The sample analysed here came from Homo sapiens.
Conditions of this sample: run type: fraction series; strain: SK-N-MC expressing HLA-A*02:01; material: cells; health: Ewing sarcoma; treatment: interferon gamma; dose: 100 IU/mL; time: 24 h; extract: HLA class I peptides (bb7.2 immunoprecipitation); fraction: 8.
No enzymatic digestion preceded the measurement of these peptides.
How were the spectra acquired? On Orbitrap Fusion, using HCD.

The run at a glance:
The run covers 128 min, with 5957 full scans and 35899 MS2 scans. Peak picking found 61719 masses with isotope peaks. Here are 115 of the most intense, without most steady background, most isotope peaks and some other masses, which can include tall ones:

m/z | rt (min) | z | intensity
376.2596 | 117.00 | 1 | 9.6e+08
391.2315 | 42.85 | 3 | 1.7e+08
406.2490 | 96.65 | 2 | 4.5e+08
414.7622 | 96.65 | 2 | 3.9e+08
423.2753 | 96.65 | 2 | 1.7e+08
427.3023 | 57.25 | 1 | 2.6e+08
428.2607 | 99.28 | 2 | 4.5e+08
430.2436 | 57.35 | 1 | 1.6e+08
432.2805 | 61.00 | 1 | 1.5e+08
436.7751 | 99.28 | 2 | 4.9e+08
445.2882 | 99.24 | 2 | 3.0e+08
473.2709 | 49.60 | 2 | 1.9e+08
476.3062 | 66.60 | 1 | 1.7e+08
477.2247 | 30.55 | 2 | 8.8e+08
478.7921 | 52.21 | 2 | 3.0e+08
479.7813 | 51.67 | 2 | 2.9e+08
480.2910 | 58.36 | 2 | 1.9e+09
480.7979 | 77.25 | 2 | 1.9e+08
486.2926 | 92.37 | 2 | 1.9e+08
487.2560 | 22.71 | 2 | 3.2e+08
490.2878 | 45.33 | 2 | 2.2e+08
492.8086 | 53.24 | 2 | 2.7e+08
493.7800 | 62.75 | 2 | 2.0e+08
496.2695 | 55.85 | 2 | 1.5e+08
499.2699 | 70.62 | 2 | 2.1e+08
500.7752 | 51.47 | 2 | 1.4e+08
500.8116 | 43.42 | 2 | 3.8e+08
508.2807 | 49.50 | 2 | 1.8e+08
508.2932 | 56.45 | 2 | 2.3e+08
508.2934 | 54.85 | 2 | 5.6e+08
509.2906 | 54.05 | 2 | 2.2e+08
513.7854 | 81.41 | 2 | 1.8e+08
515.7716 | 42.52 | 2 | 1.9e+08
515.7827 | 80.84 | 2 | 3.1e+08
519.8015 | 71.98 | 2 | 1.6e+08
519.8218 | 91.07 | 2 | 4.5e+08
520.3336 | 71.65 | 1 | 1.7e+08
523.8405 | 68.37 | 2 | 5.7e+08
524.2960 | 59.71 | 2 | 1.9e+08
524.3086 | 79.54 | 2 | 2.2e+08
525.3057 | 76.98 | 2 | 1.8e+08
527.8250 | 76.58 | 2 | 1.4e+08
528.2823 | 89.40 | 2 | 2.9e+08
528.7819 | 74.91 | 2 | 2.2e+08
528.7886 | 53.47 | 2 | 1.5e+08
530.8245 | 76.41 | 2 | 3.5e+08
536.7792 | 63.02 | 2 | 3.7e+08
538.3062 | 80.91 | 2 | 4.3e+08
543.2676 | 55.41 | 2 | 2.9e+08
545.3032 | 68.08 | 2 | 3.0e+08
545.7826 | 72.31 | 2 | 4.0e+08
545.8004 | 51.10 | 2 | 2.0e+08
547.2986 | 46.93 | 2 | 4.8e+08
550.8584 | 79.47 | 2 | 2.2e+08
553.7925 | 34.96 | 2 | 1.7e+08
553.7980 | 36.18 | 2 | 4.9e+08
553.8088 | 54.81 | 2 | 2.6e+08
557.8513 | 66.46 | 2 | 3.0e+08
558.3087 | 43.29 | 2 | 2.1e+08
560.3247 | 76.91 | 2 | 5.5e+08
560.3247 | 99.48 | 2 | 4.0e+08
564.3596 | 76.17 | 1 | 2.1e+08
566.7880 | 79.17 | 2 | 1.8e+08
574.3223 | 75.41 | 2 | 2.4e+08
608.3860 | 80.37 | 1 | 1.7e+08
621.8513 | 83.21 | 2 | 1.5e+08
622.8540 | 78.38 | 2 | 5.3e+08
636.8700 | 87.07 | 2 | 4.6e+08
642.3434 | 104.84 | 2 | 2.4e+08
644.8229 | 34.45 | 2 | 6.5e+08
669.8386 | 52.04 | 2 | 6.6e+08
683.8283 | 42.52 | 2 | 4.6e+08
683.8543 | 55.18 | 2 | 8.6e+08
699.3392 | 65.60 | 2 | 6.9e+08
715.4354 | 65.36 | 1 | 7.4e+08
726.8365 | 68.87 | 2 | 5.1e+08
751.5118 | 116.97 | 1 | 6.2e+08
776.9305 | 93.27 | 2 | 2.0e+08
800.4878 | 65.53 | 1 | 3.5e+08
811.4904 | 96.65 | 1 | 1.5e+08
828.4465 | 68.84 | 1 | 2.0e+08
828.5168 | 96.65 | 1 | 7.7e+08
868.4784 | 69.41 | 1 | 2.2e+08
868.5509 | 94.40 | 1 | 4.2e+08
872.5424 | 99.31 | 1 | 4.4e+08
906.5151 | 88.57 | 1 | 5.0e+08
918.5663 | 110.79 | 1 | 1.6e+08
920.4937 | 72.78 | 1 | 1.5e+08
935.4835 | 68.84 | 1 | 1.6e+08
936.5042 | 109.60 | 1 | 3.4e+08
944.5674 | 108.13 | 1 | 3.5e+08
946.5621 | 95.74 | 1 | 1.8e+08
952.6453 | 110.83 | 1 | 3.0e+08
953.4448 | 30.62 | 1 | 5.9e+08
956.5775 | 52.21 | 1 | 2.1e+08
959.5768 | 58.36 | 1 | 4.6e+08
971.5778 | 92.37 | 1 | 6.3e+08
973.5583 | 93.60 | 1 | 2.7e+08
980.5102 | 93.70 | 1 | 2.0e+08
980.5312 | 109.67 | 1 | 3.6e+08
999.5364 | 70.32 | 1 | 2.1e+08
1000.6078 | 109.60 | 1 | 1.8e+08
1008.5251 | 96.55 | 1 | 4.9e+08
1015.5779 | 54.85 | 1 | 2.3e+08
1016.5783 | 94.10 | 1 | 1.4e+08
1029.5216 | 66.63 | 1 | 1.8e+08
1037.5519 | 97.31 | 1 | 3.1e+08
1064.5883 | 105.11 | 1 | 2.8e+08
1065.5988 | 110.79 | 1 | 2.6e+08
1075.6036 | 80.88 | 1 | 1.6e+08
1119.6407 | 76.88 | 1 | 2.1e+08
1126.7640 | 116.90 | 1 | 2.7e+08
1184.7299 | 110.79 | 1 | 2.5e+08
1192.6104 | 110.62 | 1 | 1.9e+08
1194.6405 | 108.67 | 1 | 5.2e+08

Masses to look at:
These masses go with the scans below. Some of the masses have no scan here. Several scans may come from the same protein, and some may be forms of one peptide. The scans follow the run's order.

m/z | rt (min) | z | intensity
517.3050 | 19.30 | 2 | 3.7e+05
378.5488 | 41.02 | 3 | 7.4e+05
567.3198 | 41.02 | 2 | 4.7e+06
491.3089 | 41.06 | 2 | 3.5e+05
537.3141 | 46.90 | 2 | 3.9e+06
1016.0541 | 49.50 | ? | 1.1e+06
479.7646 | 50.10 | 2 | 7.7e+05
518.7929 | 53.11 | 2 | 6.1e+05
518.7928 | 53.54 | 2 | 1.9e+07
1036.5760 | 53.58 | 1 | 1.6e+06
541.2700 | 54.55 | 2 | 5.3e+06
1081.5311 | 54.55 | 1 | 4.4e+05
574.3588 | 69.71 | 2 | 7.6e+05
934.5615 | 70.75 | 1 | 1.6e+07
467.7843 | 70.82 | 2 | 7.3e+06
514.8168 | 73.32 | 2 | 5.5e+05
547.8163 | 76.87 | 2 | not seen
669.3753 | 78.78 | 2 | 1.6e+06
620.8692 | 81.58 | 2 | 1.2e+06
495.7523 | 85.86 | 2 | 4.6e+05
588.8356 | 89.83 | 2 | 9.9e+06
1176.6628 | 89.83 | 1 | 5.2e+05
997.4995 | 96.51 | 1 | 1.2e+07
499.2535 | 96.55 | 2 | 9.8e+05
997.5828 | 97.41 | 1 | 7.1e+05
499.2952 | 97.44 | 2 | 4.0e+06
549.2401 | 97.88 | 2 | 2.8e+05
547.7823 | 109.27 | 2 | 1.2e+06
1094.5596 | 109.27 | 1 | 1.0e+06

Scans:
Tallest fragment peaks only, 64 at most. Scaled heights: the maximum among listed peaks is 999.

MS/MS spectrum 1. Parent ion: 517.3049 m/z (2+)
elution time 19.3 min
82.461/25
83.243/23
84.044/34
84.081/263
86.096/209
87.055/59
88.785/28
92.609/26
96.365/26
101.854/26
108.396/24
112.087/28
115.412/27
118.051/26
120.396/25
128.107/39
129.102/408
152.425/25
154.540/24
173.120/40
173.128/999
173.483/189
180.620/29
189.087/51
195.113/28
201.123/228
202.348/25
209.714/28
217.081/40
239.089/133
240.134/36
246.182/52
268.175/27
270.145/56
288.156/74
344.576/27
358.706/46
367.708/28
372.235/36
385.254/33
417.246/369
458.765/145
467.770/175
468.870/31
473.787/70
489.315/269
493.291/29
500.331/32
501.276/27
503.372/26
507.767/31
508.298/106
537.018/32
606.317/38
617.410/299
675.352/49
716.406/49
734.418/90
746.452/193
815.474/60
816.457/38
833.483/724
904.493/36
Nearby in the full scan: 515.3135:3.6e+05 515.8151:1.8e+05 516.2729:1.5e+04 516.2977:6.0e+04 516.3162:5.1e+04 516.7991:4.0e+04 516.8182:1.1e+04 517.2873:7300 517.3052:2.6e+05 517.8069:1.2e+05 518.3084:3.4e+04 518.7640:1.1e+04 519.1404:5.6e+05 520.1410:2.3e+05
Assignments: Imm-E-H2O (84.044) | Imm-K-NH3 (84.081) | Imm-L/I (86.096) | Imm-R-NH3 (112.087) | a_2 (173.128) | internal-SE-CO (189.087) | b_2 (201.123) | internal-SE (217.081) | y_2 (246.182) | b_3-H2O (270.145) | b_3 (288.156) | internal-KSR (372.235) | y_3-NH3 (385.254) | y_7++ (417.246) | b_8++ (458.765) | y_8++ (473.787) | y_4 (489.315) | internal-KSRK (500.331) | internal-EKSR (501.276) | precursor-H2O++ (508.298) | y_5 (617.410) | y_6 (746.452) | y_7-H2O (815.474) | y_7-NH3 (816.457) | y_7 (833.483)
Best match: SLSEKSRKV
P(correct): 99%

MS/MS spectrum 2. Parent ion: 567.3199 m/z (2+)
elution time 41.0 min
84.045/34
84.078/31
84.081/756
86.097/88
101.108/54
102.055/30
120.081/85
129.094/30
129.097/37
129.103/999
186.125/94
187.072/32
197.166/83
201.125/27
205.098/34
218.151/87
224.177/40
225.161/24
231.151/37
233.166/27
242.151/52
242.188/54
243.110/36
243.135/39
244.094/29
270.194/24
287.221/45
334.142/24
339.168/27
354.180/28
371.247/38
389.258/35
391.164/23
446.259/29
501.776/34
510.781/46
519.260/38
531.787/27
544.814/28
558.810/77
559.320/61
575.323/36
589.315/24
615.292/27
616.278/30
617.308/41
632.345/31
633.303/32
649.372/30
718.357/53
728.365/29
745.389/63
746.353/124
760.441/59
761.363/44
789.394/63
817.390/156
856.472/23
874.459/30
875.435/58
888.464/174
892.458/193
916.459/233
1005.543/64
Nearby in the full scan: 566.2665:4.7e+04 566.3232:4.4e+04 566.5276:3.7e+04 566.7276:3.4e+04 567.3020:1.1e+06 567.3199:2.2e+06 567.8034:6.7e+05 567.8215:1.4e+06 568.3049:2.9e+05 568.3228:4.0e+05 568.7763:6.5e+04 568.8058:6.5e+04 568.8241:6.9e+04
Assignments: Imm-E-H2O (84.045) | Imm-K-NH3 (84.081) | Imm-L/I (86.097) | a_1 (101.108) | Imm-E (102.055) | Imm-F (120.081) | b_2-H2O (224.177) | b_2-NH3 (225.161) | y_2-H2O (242.151) | b_2 (242.188) | y_2-NH3 (243.135) | internal-GEG (244.094) | internal-FGE (334.142) | b_3-H2O (371.247) | b_3 (389.258) | internal-FGEG (391.164) | b_9++ (501.776) | precursor-NH3++ (558.810) | y_5 (559.320) | b_5 (575.323) | b_6 (632.345) | y_7-NH3 (728.365) | y_7 (745.389) | b_7 (760.441) | b_8-H2O (856.472) | y_8-NH3 (875.435) | y_8 (892.458) | y_9 (1005.543)
Best match: KLFGEGKNQL
P(correct): 99%

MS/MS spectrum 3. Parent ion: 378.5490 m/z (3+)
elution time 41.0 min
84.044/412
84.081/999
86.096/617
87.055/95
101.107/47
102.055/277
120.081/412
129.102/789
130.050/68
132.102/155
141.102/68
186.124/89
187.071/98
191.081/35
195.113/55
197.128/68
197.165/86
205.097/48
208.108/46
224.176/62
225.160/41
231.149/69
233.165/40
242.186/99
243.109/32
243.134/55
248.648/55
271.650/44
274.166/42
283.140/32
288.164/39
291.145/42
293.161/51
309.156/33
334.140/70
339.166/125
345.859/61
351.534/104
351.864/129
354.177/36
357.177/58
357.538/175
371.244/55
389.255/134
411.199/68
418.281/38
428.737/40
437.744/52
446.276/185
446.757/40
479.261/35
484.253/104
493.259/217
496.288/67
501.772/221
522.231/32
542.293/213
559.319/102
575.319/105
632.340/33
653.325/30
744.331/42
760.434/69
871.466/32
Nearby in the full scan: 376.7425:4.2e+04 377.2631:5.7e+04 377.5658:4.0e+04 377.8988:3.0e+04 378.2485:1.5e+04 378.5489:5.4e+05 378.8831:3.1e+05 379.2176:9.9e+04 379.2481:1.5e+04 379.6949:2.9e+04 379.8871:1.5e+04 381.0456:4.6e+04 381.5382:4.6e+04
Same neutral mass as scan 2, at another charge and at about the same time. Shared peaks include that scan's b_2, b_3, b_5, b_6, b_7, b_9++ and y_5.
Assignments: Imm-E-H2O (84.044) | Imm-K-NH3 (84.081) | Imm-L/I (86.096) | Imm-N (87.055) | a_1 (101.107) | Imm-E (102.055) | Imm-F (120.081) | y_1 (132.102) | b_3-H2O++ (186.124) | b_2-H2O (224.176) | b_2-NH3 (225.160) | b_2 (242.186) | y_2-NH3 (243.134) | y_5-NH3++ (271.650) | b_5++ (288.164) | internal-FGE (334.140) | y_3-NH3 (357.177) | b_3-H2O (371.244) | b_3 (389.255) | a_4 (418.281) | b_8-H2O++ (428.737) | b_8++ (437.744) | b_4 (446.276) | b_9-NH3++ (493.259) | b_9++ (501.772) | y_5-NH3 (542.293) | y_5 (559.319) | b_5 (575.319) | b_6 (632.340) | b_7 (760.434)
Best match: KLFGEGKNQL
P(correct): 99%

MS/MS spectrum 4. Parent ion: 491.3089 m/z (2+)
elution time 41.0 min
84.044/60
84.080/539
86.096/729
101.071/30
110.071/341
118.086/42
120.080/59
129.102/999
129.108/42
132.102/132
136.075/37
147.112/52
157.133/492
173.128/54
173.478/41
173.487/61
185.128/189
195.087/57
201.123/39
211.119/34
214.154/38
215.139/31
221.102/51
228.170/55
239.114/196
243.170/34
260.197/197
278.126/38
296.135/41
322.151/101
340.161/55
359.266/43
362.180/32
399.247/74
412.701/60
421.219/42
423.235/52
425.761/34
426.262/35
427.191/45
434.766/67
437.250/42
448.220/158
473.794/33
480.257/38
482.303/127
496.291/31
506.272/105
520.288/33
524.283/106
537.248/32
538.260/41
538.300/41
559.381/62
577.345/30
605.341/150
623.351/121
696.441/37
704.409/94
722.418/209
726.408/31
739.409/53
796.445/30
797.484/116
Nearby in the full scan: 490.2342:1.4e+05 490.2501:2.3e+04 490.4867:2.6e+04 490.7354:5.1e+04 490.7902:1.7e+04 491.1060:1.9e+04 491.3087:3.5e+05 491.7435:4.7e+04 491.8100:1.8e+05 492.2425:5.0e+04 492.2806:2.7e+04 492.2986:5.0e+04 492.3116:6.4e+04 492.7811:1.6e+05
Assignments: Imm-K-NH3 (84.080) | Imm-L/I (86.096) | Imm-H (110.071) | y_1 (132.102) | a_2 (157.133) | internal-TV-CO (173.128) | b_2 (185.128) | internal-TV (201.123) | internal-TH-CO (211.119) | internal-LT (215.139) | internal-TH-H2O (221.102) | internal-VK (228.170) | internal-TH (239.114) | y_2-NH3 (243.170) | y_2 (260.197) | internal-THT-H2O (322.151) | internal-THT (340.161) | y_3 (359.266) | y_7++ (399.247) | b_4 (423.235) | b_8++ (425.761) | b_8++ isotope (426.262) | internal-HTVV (437.250) | precursor-H2O++ (482.303) | a_5 (496.291) | b_5-H2O (506.272) | b_5 (524.283) | y_5 (559.381) | b_6-H2O (605.341) | b_6 (623.351) | y_6 (696.441) | b_7-H2O (704.409) | b_7 (722.418) | y_7 (797.484)
Best match: ALTHTVVKL
P(correct): 99%

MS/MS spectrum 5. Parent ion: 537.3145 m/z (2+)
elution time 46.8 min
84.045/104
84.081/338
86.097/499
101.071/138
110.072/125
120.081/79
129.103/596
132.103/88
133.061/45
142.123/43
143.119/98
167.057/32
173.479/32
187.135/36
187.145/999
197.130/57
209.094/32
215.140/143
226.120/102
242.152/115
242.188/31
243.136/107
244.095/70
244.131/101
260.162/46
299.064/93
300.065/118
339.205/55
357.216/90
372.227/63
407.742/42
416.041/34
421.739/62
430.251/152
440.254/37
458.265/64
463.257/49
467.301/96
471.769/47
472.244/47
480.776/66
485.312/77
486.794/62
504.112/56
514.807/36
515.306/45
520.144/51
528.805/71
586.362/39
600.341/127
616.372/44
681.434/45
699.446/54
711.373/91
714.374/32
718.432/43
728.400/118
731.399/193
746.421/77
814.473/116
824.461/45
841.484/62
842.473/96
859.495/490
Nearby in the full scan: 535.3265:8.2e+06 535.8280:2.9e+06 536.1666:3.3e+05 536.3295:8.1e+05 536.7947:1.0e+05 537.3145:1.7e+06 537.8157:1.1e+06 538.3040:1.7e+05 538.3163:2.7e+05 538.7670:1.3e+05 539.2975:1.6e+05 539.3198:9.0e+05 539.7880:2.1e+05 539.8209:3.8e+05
Assignments: Imm-Q-NH3 (84.045) | Imm-K-NH3 (84.081) | Imm-L/I (86.097) | Imm-Q (101.071) | y_1 (132.103) | a_2 (187.145) | b_2-H2O (197.130) | b_2 (215.140) | y_2-H2O (242.152) | internal-LK (242.188) | y_2-NH3 (243.136) | internal-DQ (244.095) | internal-KD (244.131) | y_2 (260.162) | internal-LKD (357.216) | internal-KDK (372.227) | b_7++ (407.742) | y_7-NH3++ (421.739) | y_7++ (430.251) | b_4-H2O (440.254) | b_4 (458.265) | b_8-NH3++ (463.257) | b_8++ (471.769) | internal-DKID (472.244) | internal-LKDK (485.312) | y_8++ (486.794) | precursor-NH3++ (528.805) | b_5 (586.362) | y_5 (616.372) | b_6-H2O (681.434) | b_6 (699.446) | y_6-NH3 (714.374) | y_6 (731.399) | b_7 (814.473) | y_7-H2O (841.484) | y_7-NH3 (842.473) | y_7 (859.495)
Best match: TLKDKIDQL
P(correct): 99%

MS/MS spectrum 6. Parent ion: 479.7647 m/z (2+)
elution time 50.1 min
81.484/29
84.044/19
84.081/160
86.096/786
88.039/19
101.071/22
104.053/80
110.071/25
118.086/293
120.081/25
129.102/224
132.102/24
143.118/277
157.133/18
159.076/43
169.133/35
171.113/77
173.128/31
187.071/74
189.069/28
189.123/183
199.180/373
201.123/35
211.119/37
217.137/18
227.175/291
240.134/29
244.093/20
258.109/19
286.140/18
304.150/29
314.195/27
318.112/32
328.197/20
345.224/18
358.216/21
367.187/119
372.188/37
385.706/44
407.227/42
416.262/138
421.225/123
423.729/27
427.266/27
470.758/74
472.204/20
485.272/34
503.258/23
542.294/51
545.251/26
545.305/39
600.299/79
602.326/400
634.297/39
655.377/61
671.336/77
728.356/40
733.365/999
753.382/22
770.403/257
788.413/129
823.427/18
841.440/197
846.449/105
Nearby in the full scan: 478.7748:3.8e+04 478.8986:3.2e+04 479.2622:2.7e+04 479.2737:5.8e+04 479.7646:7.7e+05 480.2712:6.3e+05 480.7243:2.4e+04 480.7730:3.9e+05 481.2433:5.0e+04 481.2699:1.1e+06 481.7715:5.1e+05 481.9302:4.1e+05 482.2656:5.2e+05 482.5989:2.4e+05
Assignments: Imm-Q-NH3 (84.044) | Imm-K-NH3 (84.081) | Imm-L/I (86.096) | Imm-D (88.039) | Imm-Q (101.071) | y_1 (118.086) | a_2 (143.118) | internal-DA-CO (159.076) | b_2 (171.113) | internal-DA (187.071) | y_2 (189.123) | internal-QD (244.093) | y_3-H2O (286.140) | y_3 (304.150) | internal-KQD (372.188) | b_7++ (385.706) | b_8++ (421.225) | b_4 (427.266) | precursor-H2O++ (470.758) | internal-QDLD (472.204) | internal-IKQD (485.272) | b_5 (542.294) | b_6 (655.377) | b_7-NH3 (753.382) | b_7 (770.403) | y_7 (788.413) | b_8-H2O (823.427) | b_8 (841.440)
Best match: GIKQDLDAV
P(correct): 99%
Likely co-fragmented peptide: LLMGEARAV (2+), giving b_2 (227.175) | y_3 (345.224) | b_3 (358.216) | y_4 (416.262) | y_5 (545.305) | y_6 (602.326) | y_7 (733.365) | y_8 (846.449)

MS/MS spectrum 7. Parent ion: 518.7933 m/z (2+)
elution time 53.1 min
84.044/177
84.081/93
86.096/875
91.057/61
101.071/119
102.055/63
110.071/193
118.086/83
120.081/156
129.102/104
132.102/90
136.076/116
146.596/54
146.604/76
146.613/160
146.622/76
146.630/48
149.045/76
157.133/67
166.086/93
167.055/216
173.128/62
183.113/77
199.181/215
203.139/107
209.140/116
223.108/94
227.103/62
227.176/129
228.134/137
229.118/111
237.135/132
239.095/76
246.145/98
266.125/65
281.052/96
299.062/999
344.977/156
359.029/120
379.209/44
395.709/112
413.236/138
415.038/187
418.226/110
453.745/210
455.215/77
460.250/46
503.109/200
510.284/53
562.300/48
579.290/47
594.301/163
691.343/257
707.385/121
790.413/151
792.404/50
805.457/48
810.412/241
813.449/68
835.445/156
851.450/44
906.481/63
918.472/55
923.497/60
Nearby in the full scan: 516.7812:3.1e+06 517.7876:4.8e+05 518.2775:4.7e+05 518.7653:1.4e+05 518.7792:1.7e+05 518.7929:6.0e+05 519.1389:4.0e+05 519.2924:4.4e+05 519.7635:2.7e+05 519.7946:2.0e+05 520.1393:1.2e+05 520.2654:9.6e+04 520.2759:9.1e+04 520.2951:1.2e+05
Assignments: Imm-E-H2O (84.044) | Imm-L/I (86.096) | Imm-E (102.055) | Imm-H (110.071) | y_1 (118.086) | a_2 (199.181) | b_2 (227.176) | b_8++ (460.250) | precursor-NH3++ (510.284) | y_7-H2O (792.404) | b_7 (805.457) | y_7 (810.412) | y_8 (923.497)
Best match: ILEVNHVNV
P(correct): 98%

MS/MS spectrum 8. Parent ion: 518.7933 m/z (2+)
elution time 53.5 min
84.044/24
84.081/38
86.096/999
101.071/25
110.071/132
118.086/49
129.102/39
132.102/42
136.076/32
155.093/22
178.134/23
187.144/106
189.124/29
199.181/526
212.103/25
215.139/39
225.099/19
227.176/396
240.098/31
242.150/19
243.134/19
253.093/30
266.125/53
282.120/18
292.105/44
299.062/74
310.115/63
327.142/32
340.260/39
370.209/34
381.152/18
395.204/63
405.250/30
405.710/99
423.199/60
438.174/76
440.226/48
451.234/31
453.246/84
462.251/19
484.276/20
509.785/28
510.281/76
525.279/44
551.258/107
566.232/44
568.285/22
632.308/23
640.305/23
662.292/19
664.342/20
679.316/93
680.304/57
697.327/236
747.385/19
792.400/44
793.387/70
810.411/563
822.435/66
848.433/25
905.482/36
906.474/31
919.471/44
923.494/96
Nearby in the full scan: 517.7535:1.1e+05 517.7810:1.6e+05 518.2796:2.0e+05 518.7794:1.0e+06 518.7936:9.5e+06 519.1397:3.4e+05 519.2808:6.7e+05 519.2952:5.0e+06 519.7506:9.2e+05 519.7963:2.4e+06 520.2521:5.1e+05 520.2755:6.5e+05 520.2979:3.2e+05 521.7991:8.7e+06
Assignments: Imm-Q-NH3 (84.044) | Imm-L/I (86.096) | Imm-Q (101.071) | Imm-H (110.071) | y_1 (132.102) | a_2 (199.181) | internal-DH-CO (225.099) | b_2 (227.176) | y_2-H2O (242.150) | y_2-NH3 (243.134) | internal-DH (253.093) | internal-HQ (266.125) | internal-GDH (310.115) | b_3 (340.260) | y_3-H2O (370.209) | internal-DHQ (381.152) | y_7++ (405.710) | internal-IGDH (423.199) | internal-GDHQ (438.174) | b_8++ (453.246) | y_8++ (462.251) | precursor-H2O++ (509.785) | precursor-NH3++ (510.281) | y_4 (525.279) | y_5 (640.305) | y_6-H2O (679.316) | y_6-NH3 (680.304) | y_6 (697.327) | y_7-H2O (792.400) | y_7-NH3 (793.387) | y_7 (810.411) | b_8 (905.482) | y_8-NH3 (906.474) | y_8 (923.494)
Best match: ILIGDHQQL
P(correct): 98%

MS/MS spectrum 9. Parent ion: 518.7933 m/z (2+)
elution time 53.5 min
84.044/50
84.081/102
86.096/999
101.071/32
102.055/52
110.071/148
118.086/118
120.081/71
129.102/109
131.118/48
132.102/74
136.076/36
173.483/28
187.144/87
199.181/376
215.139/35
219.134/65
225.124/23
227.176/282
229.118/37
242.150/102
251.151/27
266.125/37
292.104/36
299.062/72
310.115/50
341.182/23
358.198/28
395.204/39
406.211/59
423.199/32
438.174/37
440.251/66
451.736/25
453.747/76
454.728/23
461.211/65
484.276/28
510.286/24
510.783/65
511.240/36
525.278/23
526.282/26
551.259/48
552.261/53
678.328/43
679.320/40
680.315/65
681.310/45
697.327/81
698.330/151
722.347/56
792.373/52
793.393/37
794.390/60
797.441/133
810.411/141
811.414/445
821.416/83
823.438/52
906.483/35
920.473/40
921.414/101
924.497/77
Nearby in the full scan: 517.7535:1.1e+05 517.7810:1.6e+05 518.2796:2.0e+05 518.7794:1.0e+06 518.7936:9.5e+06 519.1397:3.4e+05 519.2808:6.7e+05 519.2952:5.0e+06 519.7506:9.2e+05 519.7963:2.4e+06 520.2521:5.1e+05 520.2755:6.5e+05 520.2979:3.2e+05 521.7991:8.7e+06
The same precursor as scan 8 and at about the same time. Shared peaks include scan 8's b_2, y_1, y_4, y_6 and y_7.
Assignments: Imm-Q-NH3 (84.044) | Imm-L/I (86.096) | Imm-Q (101.071) | Imm-H (110.071) | y_1 (132.102) | a_2 (199.181) | b_2 (227.176) | y_2-H2O (242.150) | internal-HQ (266.125) | internal-GDH (310.115) | internal-IGDH (423.199) | internal-GDHQ (438.174) | y_4 (525.278) | y_6-H2O (679.320) | y_6 (697.327) | y_7 (810.411)
Best match: ILIGDHQQL
P(correct): 98%

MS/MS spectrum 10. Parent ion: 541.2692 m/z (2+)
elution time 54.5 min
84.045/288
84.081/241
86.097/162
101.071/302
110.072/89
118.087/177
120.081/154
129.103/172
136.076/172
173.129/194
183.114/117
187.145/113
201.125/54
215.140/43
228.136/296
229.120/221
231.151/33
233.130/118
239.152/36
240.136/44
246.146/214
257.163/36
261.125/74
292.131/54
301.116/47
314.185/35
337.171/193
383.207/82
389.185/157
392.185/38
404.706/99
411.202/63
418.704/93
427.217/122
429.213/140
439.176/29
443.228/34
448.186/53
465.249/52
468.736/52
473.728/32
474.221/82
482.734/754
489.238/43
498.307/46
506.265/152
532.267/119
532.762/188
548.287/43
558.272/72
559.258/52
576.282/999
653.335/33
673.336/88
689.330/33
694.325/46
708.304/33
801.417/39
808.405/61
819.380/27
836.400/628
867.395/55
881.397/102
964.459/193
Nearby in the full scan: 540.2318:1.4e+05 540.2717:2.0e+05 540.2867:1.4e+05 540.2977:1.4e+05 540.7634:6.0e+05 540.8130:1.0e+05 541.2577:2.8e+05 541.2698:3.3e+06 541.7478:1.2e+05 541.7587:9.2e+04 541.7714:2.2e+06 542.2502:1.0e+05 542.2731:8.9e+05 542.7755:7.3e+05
Assignments: Imm-Q-NH3 (84.045) | Imm-K-NH3 (84.081) | Imm-Q (101.071) | y_1 (118.087) | Imm-F (120.081) | Imm-Y (136.076) | y_2-H2O (228.136) | y_2-NH3 (229.120) | internal-PY-CO (233.130) | b_2-H2O (239.152) | b_2-NH3 (240.136) | y_2 (246.146) | b_2 (257.163) | internal-PY (261.125) | internal-YQ (292.131) | internal-QGD (301.116) | b_3 (314.185) | b_6++ (337.171) | internal-PYQ (389.185) | y_3-NH3 (392.185) | b_4-H2O (411.202) | b_7++ (418.704) | b_4 (429.213) | internal-QGDF (448.186) | b_8-H2O++ (473.728) | b_8-NH3++ (474.221) | b_8++ (482.734) | y_4-NH3 (489.238) | y_4 (506.265) | precursor-H2O++ (532.267) | precursor-NH3++ (532.762) | a_5 (548.287) | b_5-H2O (558.272) | b_5-NH3 (559.258) | b_5 (576.282) | y_5 (653.335) | b_6 (673.336) | a_7 (808.405) | b_7-NH3 (819.380) | b_7 (836.400) | b_8 (964.459)
Best match: KQGDFPYQV
P(correct): 99%

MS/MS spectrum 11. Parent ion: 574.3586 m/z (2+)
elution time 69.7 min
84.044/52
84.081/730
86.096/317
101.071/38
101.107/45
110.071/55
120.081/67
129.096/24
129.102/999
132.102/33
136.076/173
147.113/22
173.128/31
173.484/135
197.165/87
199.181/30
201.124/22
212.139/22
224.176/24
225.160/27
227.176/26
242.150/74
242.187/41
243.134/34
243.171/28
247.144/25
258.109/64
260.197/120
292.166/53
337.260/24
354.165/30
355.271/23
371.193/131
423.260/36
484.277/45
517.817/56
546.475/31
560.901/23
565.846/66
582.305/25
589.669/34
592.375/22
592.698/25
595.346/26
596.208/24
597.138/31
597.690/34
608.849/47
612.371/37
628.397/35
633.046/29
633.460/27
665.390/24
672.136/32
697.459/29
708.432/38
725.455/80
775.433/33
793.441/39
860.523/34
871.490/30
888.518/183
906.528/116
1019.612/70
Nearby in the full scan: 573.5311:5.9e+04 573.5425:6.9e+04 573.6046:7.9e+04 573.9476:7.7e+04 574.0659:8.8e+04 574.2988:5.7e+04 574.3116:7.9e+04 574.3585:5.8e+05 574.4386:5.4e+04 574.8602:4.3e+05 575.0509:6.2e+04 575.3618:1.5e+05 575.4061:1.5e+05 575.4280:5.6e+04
Assignments: Imm-E-H2O (84.044) | Imm-K-NH3 (84.081) | Imm-L/I (86.096) | Imm-Q (101.071) | a_1 (101.107) | y_1 (132.102) | Imm-Y (136.076) | b_2-H2O (224.176) | b_2-NH3 (225.160) | b_2 (242.187) | y_2-NH3 (243.171) | y_2 (260.197) | b_3-H2O (337.260) | b_3 (355.271) | internal-LQE (371.193) | y_3 (423.260) | internal-LLQE (484.277) | precursor-NH3++ (565.846) | b_5-NH3 (595.346) | b_5 (612.371) | y_5 (665.390) | a_6 (697.459) | b_6-NH3 (708.432) | b_6 (725.455) | y_6-H2O (775.433) | y_6 (793.441) | a_7 (860.523) | b_7-NH3 (871.490) | b_7 (888.518) | y_7 (906.528) | y_8 (1019.612)
Best match: KLLQELYKL
P(correct): 99%

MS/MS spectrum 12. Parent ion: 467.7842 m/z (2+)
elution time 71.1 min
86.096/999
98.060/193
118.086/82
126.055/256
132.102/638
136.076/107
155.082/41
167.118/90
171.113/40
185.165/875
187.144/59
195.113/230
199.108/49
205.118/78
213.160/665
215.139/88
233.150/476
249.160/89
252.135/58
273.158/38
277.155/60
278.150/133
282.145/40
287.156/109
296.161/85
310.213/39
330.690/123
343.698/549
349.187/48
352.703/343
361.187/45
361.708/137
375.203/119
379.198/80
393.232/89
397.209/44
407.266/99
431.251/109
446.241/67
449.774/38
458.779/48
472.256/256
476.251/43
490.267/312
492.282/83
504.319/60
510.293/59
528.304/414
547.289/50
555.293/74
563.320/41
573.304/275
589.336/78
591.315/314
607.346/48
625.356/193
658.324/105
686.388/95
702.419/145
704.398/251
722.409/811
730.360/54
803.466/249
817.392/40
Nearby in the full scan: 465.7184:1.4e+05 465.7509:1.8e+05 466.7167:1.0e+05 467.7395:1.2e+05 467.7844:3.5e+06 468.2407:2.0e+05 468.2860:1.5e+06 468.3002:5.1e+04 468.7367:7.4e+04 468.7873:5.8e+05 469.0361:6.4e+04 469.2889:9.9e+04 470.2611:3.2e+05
Assignments: Imm-L/I (86.096) | y_1 (132.102) | internal-PP-CO (167.118) | internal-PT-CO (171.113) | a_2 (185.165) | internal-PP (195.113) | internal-PT (199.108) | b_2 (213.160) | y_2-H2O (215.139) | y_2 (233.150) | internal-PPT-H2O (278.150) | internal-PPT (296.161) | b_3 (310.213) | internal-PPTT (397.209) | b_4 (407.266) | y_4 (431.251) | precursor-H2O++ (458.779) | internal-PPPPT (490.267) | b_5 (504.319) | y_5-H2O (510.293) | y_5 (528.304) | internal-PPPPTT (591.315) | y_6-H2O (607.346) | y_6 (625.356) | b_7 (702.419) | y_7-H2O (704.398) | y_7 (722.409) | b_8 (803.466)
Best match: VLPPPPTTL
P(correct): 99%

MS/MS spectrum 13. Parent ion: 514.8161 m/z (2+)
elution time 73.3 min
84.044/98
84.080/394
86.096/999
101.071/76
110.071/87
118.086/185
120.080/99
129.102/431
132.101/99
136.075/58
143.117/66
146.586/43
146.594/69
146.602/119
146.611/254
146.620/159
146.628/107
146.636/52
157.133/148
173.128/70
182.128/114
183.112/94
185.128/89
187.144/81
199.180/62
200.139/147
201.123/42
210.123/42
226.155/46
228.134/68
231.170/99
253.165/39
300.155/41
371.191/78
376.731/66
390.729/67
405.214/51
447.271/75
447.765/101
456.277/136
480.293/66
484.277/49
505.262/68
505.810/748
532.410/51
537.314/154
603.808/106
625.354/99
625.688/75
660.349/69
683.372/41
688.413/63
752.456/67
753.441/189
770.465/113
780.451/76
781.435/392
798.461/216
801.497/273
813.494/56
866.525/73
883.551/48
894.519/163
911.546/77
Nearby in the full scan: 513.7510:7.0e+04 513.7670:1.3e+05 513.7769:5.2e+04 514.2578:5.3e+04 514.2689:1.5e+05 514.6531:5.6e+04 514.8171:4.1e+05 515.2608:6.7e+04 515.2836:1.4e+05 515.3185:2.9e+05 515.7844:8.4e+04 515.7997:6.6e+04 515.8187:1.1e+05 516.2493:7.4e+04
Assignments: Imm-Q-NH3 (84.044) | Imm-L/I (86.096) | a_1 (101.071) | y_1 (118.086) | Imm-F (120.080) | a_2 (200.139) | b_2-H2O (210.123) | b_2 (228.134) | y_2 (231.170) | b_7-H2O++ (390.729) | b_8-H2O++ (447.271) | b_8-NH3++ (447.765) | b_8++ (456.277) | b_4-NH3 (480.293) | precursor-H2O++ (505.810) | b_5-NH3 (537.314) | y_6 (688.413) | a_7 (770.465) | b_7-H2O (780.451) | b_7-NH3 (781.435) | b_7 (798.461) | y_7 (801.497) | a_8 (883.551) | b_8-NH3 (894.519) | b_8 (911.546)
Best match: QVIRGPFLV
P(correct): 95%

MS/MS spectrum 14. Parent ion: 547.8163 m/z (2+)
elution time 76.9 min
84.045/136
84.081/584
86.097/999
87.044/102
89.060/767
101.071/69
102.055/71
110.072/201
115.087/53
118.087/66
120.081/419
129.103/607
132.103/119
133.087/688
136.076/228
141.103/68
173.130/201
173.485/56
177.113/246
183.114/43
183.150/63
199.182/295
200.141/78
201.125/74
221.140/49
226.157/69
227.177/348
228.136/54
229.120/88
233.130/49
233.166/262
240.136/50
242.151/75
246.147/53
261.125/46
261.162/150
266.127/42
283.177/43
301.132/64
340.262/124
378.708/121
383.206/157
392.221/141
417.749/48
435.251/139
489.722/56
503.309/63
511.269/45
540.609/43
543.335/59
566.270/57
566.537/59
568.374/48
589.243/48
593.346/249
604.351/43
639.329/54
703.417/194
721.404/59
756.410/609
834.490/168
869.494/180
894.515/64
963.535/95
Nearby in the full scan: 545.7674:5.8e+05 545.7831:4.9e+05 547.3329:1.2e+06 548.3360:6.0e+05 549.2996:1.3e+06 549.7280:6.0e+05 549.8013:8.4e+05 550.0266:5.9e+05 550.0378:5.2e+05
Assignments: none made
Best match: unknown

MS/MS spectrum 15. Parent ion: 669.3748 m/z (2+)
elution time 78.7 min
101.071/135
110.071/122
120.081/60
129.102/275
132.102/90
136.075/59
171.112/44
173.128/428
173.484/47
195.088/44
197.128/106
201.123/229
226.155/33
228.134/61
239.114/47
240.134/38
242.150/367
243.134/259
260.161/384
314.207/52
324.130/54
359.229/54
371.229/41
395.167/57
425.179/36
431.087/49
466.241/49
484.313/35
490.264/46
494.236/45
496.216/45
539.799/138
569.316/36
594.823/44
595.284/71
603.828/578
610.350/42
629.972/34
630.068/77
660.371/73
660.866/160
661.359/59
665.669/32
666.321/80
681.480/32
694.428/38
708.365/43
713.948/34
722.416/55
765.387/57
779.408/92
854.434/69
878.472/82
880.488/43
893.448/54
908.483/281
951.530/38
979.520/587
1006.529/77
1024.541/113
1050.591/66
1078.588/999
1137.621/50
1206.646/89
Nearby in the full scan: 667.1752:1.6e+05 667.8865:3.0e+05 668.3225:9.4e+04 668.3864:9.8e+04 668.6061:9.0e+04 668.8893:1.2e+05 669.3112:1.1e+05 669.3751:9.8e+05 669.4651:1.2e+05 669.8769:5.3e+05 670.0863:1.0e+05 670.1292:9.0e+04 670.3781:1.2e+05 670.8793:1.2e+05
Assignments: none made
Best match: none found

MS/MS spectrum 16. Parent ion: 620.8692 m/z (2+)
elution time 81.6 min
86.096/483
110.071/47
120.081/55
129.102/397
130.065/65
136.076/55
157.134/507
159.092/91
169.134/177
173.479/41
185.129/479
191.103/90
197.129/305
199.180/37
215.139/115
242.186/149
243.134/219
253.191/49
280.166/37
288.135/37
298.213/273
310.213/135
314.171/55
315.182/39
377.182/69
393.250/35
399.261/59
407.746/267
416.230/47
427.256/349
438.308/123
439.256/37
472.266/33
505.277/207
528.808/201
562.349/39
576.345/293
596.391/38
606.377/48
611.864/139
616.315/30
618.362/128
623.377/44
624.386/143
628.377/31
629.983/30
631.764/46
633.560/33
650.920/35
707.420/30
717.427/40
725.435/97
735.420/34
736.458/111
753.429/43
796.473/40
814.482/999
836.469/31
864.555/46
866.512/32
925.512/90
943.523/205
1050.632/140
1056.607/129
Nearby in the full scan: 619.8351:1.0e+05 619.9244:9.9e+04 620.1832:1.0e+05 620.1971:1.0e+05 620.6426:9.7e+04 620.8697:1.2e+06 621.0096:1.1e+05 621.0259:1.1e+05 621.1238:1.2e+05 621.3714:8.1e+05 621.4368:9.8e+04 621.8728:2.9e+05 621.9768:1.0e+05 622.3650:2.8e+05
Assignments: Imm-L/I (86.096) | a_2 (157.134) | Imm-W (159.092) | internal-PV-CO (169.134) | b_2 (185.129) | y_2 (191.103) | internal-PV (197.129) | internal-IE-CO (215.139) | internal-IK (242.186) | internal-IE (243.134) | internal-WT (288.135) | b_3 (298.213) | internal-PVI (310.213) | internal-KW (315.182) | y_3 (377.182) | a_4 (399.261) | y_7++ (407.746) | internal-KWT (416.230) | b_4 (427.256) | internal-PVIK (438.308) | internal-IEPV (439.256) | y_8++ (472.266) | y_4 (505.277) | y_9++ (528.808) | b_10++ (576.345) | precursor-H2O++ (611.864) | y_5 (618.362) | b_6 (623.377) | internal-PVIKW (624.386) | y_6 (717.427) | internal-PVIKWT (725.435) | b_7 (736.458) | y_7-H2O (796.473) | y_7 (814.482) | b_8 (864.555) | y_8-H2O (925.512) | y_8 (943.523) | b_9 (1050.632) | y_9 (1056.607)
Best match: AIIEPVIKWTA
P(correct): 99%

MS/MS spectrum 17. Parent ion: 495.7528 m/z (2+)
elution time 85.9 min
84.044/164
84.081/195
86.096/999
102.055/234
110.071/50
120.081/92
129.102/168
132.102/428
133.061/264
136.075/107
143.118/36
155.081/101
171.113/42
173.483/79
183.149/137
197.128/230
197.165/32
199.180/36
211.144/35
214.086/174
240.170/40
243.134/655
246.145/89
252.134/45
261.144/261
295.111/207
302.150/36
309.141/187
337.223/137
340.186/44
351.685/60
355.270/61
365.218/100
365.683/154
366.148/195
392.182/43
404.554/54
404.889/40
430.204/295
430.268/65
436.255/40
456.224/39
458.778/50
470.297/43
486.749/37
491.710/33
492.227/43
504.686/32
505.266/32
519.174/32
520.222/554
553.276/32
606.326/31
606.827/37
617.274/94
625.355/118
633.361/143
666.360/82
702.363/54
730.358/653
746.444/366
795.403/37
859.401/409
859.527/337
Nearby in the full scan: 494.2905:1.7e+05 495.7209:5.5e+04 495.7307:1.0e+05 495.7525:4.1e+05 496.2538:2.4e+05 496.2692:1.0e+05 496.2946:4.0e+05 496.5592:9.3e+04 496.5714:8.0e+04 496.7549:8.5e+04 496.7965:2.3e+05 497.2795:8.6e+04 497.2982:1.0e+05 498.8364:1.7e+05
Assignments: Imm-E-H2O (84.044) | Imm-L/I (86.096) | Imm-E (102.055) | Imm-F (120.081) | y_1 (132.102) | internal-PG (155.081) | internal-PI-CO (183.149) | internal-PI (211.144) | y_2-H2O (243.134) | internal-PGP (252.134) | y_2 (261.144) | b_2 (295.111) | b_3-CH4SO (302.150) | internal-PIE (340.186) | internal-PGPI (365.218) | b_3 (366.148) | b_5-CH4SO (456.224) | precursor-H2O++ (486.749) | a_5 (492.227) | b_5 (520.222) | b_6-CH4SO (553.276) | b_6 (617.274) | y_6 (625.355) | b_7-CH4SO (666.360) | a_7 (702.363) | b_7 (730.358) | b_8-CH4SO (795.403) | b_8 (859.401)
Best match: FM(ox)APGPIEL
P(correct): 95%
Likely co-fragmented peptide: KLIDYILGG (2+), giving y_2 (133.061) | y_3 (246.145) | b_3 (355.270) | b_4 (470.297) | b_5 (633.361) | b_6 (746.444) | b_7 (859.527)

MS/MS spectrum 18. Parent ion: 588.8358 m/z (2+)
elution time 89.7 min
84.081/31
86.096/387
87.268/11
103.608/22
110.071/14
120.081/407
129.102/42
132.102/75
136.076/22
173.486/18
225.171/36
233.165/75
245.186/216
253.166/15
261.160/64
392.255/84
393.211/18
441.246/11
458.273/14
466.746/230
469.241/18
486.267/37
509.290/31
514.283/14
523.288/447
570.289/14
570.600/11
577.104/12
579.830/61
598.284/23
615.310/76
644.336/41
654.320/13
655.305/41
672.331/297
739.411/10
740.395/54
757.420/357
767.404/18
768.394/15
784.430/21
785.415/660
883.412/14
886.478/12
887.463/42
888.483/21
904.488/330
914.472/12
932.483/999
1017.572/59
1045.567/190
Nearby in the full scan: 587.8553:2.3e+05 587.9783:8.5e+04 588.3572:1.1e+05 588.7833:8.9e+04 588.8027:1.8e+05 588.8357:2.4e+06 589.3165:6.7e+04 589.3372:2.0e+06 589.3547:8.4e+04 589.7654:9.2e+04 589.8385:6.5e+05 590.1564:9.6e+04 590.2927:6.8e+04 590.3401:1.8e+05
Assignments: Imm-L/I (86.096) | Imm-F (120.081) | y_1 (132.102) | internal-IF-CO (233.165) | y_2 (245.186) | b_2-NH3 (253.166) | internal-IF (261.160) | y_3 (392.255) | b_7++ (393.211) | a_4 (458.273) | b_8++ (466.746) | b_4-NH3 (469.241) | b_4 (486.267) | b_9-H2O++ (514.283) | b_9++ (523.288) | precursor-H2O++ (579.830) | b_5-NH3 (598.284) | b_5 (615.310) | a_6 (644.336) | b_6-H2O (654.320) | b_6-NH3 (655.305) | b_6 (672.331) | a_7 (757.420) | b_7-H2O (767.404) | b_7-NH3 (768.394) | b_7 (785.415) | a_8 (904.488) | b_8-H2O (914.472) | b_8 (932.483) | a_9 (1017.572) | b_9 (1045.567)
Best match: RLSEEGIFLL
P(correct): 99%

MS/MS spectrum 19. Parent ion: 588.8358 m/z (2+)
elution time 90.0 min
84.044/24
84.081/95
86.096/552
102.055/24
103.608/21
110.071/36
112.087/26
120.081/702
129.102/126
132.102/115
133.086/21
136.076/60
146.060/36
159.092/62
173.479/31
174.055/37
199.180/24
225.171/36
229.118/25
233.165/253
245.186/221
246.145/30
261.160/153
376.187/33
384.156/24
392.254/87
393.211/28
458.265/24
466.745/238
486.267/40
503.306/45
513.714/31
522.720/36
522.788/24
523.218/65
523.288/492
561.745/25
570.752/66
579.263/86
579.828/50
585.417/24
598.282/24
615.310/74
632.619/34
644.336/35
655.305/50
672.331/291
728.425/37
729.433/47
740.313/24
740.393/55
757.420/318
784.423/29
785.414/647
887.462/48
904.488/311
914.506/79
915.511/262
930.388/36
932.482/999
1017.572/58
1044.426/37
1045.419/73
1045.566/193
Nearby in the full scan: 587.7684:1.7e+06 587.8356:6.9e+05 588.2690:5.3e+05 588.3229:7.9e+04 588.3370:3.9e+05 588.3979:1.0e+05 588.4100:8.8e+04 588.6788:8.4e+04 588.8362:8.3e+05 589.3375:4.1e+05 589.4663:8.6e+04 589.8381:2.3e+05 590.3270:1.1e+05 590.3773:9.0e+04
Same precursor as scan 18 and at about the same time. Recurring here: scan 18's b_7++, b_8, b_8++, b_9, b_9++, y_1, y_2 and y_3.
Assignments: Imm-E-H2O (84.044) | Imm-L/I (86.096) | Imm-E (102.055) | Imm-R-NH3 (112.087) | Imm-F (120.081) | y_1 (132.102) | internal-IF-CO (233.165) | y_2 (245.186) | internal-IF (261.160) | y_3 (392.254) | b_7++ (393.211) | b_8++ (466.745) | b_4 (486.267) | b_9++ (523.288) | precursor-H2O++ (579.828) | b_5-NH3 (598.282) | b_5 (615.310) | a_6 (644.336) | b_6-NH3 (655.305) | b_6 (672.331) | a_7 (757.420) | b_7 (785.414) | a_8 (904.488) | b_8 (932.482) | a_9 (1017.572) | b_9 (1045.566)
Best match: RLSEEGIFLL
P(correct): 99%

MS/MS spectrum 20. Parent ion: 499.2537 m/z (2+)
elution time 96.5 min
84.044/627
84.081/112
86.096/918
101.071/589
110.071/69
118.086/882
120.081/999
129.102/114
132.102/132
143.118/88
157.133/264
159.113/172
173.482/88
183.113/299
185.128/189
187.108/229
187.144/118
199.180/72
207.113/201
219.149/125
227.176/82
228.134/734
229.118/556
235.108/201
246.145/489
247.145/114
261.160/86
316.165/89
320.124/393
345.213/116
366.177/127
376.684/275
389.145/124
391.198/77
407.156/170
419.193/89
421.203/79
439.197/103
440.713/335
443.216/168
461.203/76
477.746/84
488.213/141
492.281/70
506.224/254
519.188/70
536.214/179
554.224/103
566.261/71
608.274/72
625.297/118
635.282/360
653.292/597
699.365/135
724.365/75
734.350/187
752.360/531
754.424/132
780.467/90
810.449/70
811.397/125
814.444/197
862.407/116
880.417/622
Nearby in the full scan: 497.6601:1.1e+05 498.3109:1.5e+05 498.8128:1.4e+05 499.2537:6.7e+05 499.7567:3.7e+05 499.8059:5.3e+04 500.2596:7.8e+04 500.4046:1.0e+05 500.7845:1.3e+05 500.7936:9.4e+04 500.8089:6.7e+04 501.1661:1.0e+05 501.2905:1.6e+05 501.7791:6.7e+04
Assignments: Imm-Q-NH3 (84.044) | Imm-Q (101.071) | y_1 (118.086) | Imm-F (120.081) | a_2 (159.113) | b_2 (187.108) | internal-SF-CO (207.113) | internal-FV-CO (219.149) | y_2-H2O (228.134) | y_2-NH3 (229.118) | internal-SF (235.108) | y_2 (246.145) | internal-FV (247.145) | b_3-H2O (316.165) | internal-FGD (320.124) | y_3 (345.213) | b_4 (391.198) | internal-SFGD (407.156) | internal-GDFV (419.193) | b_5-H2O (488.213) | y_4 (492.281) | b_5 (506.224) | a_6 (625.297) | b_6-H2O (635.282) | b_6 (653.292) | a_7 (724.365) | b_7-H2O (734.350) | b_7 (752.360) | y_7 (811.397) | b_8-H2O (862.407) | b_8 (880.417)
Best match: VSFGDFVQV
P(correct): 99%

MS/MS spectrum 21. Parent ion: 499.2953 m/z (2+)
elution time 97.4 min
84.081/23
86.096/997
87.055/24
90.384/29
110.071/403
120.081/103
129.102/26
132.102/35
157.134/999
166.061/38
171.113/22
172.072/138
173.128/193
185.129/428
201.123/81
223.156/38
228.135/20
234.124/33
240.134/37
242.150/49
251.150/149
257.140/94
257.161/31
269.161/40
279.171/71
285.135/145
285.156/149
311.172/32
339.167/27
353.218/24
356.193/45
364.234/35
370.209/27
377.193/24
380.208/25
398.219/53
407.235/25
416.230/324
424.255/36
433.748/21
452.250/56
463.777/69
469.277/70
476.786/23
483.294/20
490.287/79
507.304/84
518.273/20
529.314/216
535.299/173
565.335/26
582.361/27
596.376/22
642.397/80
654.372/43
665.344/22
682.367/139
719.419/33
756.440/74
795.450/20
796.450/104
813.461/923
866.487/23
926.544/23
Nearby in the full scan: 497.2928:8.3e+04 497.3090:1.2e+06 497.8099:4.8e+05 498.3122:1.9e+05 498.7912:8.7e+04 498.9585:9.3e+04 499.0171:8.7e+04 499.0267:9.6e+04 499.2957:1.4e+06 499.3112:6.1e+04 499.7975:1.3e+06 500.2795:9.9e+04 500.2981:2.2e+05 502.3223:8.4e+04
Assignments: Imm-L/I (86.096) | Imm-N (87.055) | Imm-H (110.071) | Imm-F (120.081) | y_1 (132.102) | a_2 (157.134) | internal-LG (171.113) | internal-GN (172.072) | b_2 (185.129) | internal-LH-CO (223.156) | internal-NL (228.135) | b_3 (242.150) | internal-LH (251.150) | internal-HF-CO (257.140) | y_2 (279.171) | internal-HF (285.135) | internal-LGN (285.156) | b_4-NH3 (339.167) | b_4 (356.193) | internal-LLH (364.234) | y_6-NH3++ (370.209) | y_3-H2O (398.219) | y_7++ (407.235) | y_3 (416.230) | b_8++ (433.748) | b_5-NH3 (452.250) | y_8++ (463.777) | b_5 (469.277) | precursor-H2O++ (490.287) | y_4 (529.314) | b_6-NH3 (565.335) | b_6 (582.361) | y_5 (642.397) | b_7 (719.419) | y_6 (756.440) | y_7 (813.461) | b_8 (866.487) | y_8 (926.544)
Best match: ALGNLLHFL
P(correct): 99%

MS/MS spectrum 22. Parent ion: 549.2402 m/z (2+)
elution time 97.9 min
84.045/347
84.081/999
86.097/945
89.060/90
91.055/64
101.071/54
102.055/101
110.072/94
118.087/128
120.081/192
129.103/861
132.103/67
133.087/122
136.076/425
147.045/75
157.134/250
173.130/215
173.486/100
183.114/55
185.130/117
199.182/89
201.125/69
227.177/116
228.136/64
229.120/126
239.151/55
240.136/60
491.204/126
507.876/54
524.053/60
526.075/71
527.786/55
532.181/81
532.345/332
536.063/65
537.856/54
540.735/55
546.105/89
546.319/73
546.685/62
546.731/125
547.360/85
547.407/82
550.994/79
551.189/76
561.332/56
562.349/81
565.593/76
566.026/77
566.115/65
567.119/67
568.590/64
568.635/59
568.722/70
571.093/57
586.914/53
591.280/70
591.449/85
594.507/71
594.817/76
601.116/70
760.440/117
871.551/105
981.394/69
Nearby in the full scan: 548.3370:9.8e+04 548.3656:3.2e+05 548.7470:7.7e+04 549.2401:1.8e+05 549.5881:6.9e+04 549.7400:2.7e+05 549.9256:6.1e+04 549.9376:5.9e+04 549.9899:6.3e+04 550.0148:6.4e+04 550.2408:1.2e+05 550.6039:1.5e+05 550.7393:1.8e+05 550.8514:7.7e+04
Assignments: none made
Best match: unknown

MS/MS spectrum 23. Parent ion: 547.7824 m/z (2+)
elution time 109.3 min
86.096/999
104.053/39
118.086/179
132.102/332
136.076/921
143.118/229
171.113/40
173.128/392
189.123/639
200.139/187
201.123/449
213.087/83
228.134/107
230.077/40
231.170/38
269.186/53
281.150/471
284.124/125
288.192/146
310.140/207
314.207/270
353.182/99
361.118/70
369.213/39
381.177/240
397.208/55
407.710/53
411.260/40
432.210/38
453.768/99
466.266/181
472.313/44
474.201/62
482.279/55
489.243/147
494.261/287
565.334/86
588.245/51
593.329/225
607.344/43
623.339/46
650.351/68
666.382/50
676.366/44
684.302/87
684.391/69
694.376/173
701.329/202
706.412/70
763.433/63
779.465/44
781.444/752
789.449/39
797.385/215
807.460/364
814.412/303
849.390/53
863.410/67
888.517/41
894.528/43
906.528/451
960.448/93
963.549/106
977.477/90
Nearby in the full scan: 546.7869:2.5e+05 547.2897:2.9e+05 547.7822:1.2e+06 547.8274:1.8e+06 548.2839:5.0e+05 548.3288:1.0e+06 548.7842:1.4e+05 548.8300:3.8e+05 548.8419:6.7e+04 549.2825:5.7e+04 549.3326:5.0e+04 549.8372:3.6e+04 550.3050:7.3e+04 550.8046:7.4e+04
Assignments: Imm-L/I (86.096) | Imm-M (104.053) | y_1 (118.086) | Imm-Y (136.076) | a_2 (200.139) | b_2 (228.134) | y_2 (281.150) | internal-MDN (361.118) | b_4 (474.201) | b_5 (588.245) | b_6-NH3 (684.302) | b_6 (701.329) | b_7-NH3 (797.385) | b_7 (814.412) | b_8-NH3 (960.448) | b_8 (977.477)
Best match: NIMDNLLYV
P(correct): 99%
Likely co-fragmented peptide: SLLPPDALVGL (2+), giving y_1 (132.102) | y_2 (189.123) | b_2 (201.123) | y_3 (288.192) | b_3 (314.207) | b_4 (411.260) | y_5 (472.313) | b_6 (623.339) | y_7 (684.391) | b_7 (694.376) | y_8 (781.444) | b_8 (807.460) | y_9 (894.528) | b_9 (906.528) | b_10 (963.549)

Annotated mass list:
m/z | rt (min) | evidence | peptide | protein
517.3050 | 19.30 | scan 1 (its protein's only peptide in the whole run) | SLSEKSRKV | ZC3HC1 (rests on one peptide)
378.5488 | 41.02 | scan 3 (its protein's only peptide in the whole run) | KLFGEGKNQL | ZMYM5 (rests on one peptide)
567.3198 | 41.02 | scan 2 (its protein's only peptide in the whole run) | KLFGEGKNQL | ZMYM5 (rests on one peptide)
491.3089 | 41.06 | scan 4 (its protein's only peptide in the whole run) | ALTHTVVKL | ZMYM6 (rests on one peptide)
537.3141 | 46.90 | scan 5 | TLKDKIDQL | SYNE1
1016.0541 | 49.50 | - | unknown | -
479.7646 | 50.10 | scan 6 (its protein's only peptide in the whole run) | GIKQDLDAV | SLC39A7 (rests on one peptide)
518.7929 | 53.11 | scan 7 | ILEVNHVNV | SNX27
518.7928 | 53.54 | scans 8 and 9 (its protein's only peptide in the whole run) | ILIGDHQQL | ZNFX1 (rests on one peptide)
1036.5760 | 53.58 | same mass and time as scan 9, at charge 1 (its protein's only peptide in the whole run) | ILIGDHQQL | ZNFX1 (rests on one peptide)
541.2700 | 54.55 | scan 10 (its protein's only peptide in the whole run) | KQGDFPYQV | ZNF226 (rests on one peptide)
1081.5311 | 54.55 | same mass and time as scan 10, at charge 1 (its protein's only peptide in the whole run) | KQGDFPYQV | ZNF226 (rests on one peptide)
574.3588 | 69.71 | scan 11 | KLLQELYKL | CNOT4
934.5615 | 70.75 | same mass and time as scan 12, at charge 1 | VLPPPPTTL | SEC24D
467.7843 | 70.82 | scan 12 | VLPPPPTTL | SEC24D
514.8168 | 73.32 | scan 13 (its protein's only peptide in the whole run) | QVIRGPFLV | PDLIM5 (rests on one peptide)
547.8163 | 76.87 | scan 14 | unknown | -
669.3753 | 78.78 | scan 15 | unknown | -
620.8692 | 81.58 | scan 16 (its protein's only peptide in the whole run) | AIIEPVIKWTA | KLHL23 (rests on one peptide)
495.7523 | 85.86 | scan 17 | FM(ox)APGPIEL | PKHD1
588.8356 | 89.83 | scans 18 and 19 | RLSEEGIFLL | SEC24D
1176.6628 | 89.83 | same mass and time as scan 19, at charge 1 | RLSEEGIFLL | SEC24D
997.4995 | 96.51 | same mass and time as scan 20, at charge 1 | VSFGDFVQV | STXBP4
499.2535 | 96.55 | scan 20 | VSFGDFVQV | STXBP4
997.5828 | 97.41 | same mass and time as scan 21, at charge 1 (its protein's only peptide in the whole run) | ALGNLLHFL | HEATR6 (rests on one peptide)
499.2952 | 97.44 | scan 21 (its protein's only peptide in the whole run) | ALGNLLHFL | HEATR6 (rests on one peptide)
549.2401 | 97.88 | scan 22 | unknown | -
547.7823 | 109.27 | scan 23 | NIMDNLLYV | PKHD1
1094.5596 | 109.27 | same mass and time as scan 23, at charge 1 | NIMDNLLYV | PKHD1

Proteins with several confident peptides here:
- Scans 12, 18 and 19: 2 peptides of Protein transport protein Sec24D (SEC24D, O94855). These scans cover residues 170-178 and 912-921 of its 1032 residues.
- Scans 17 and 23: 2 peptides of Fibrocystin (PKHD1, P08F94). These scans cover residues 1975-1983 and 3537-3545 of its 4074 residues.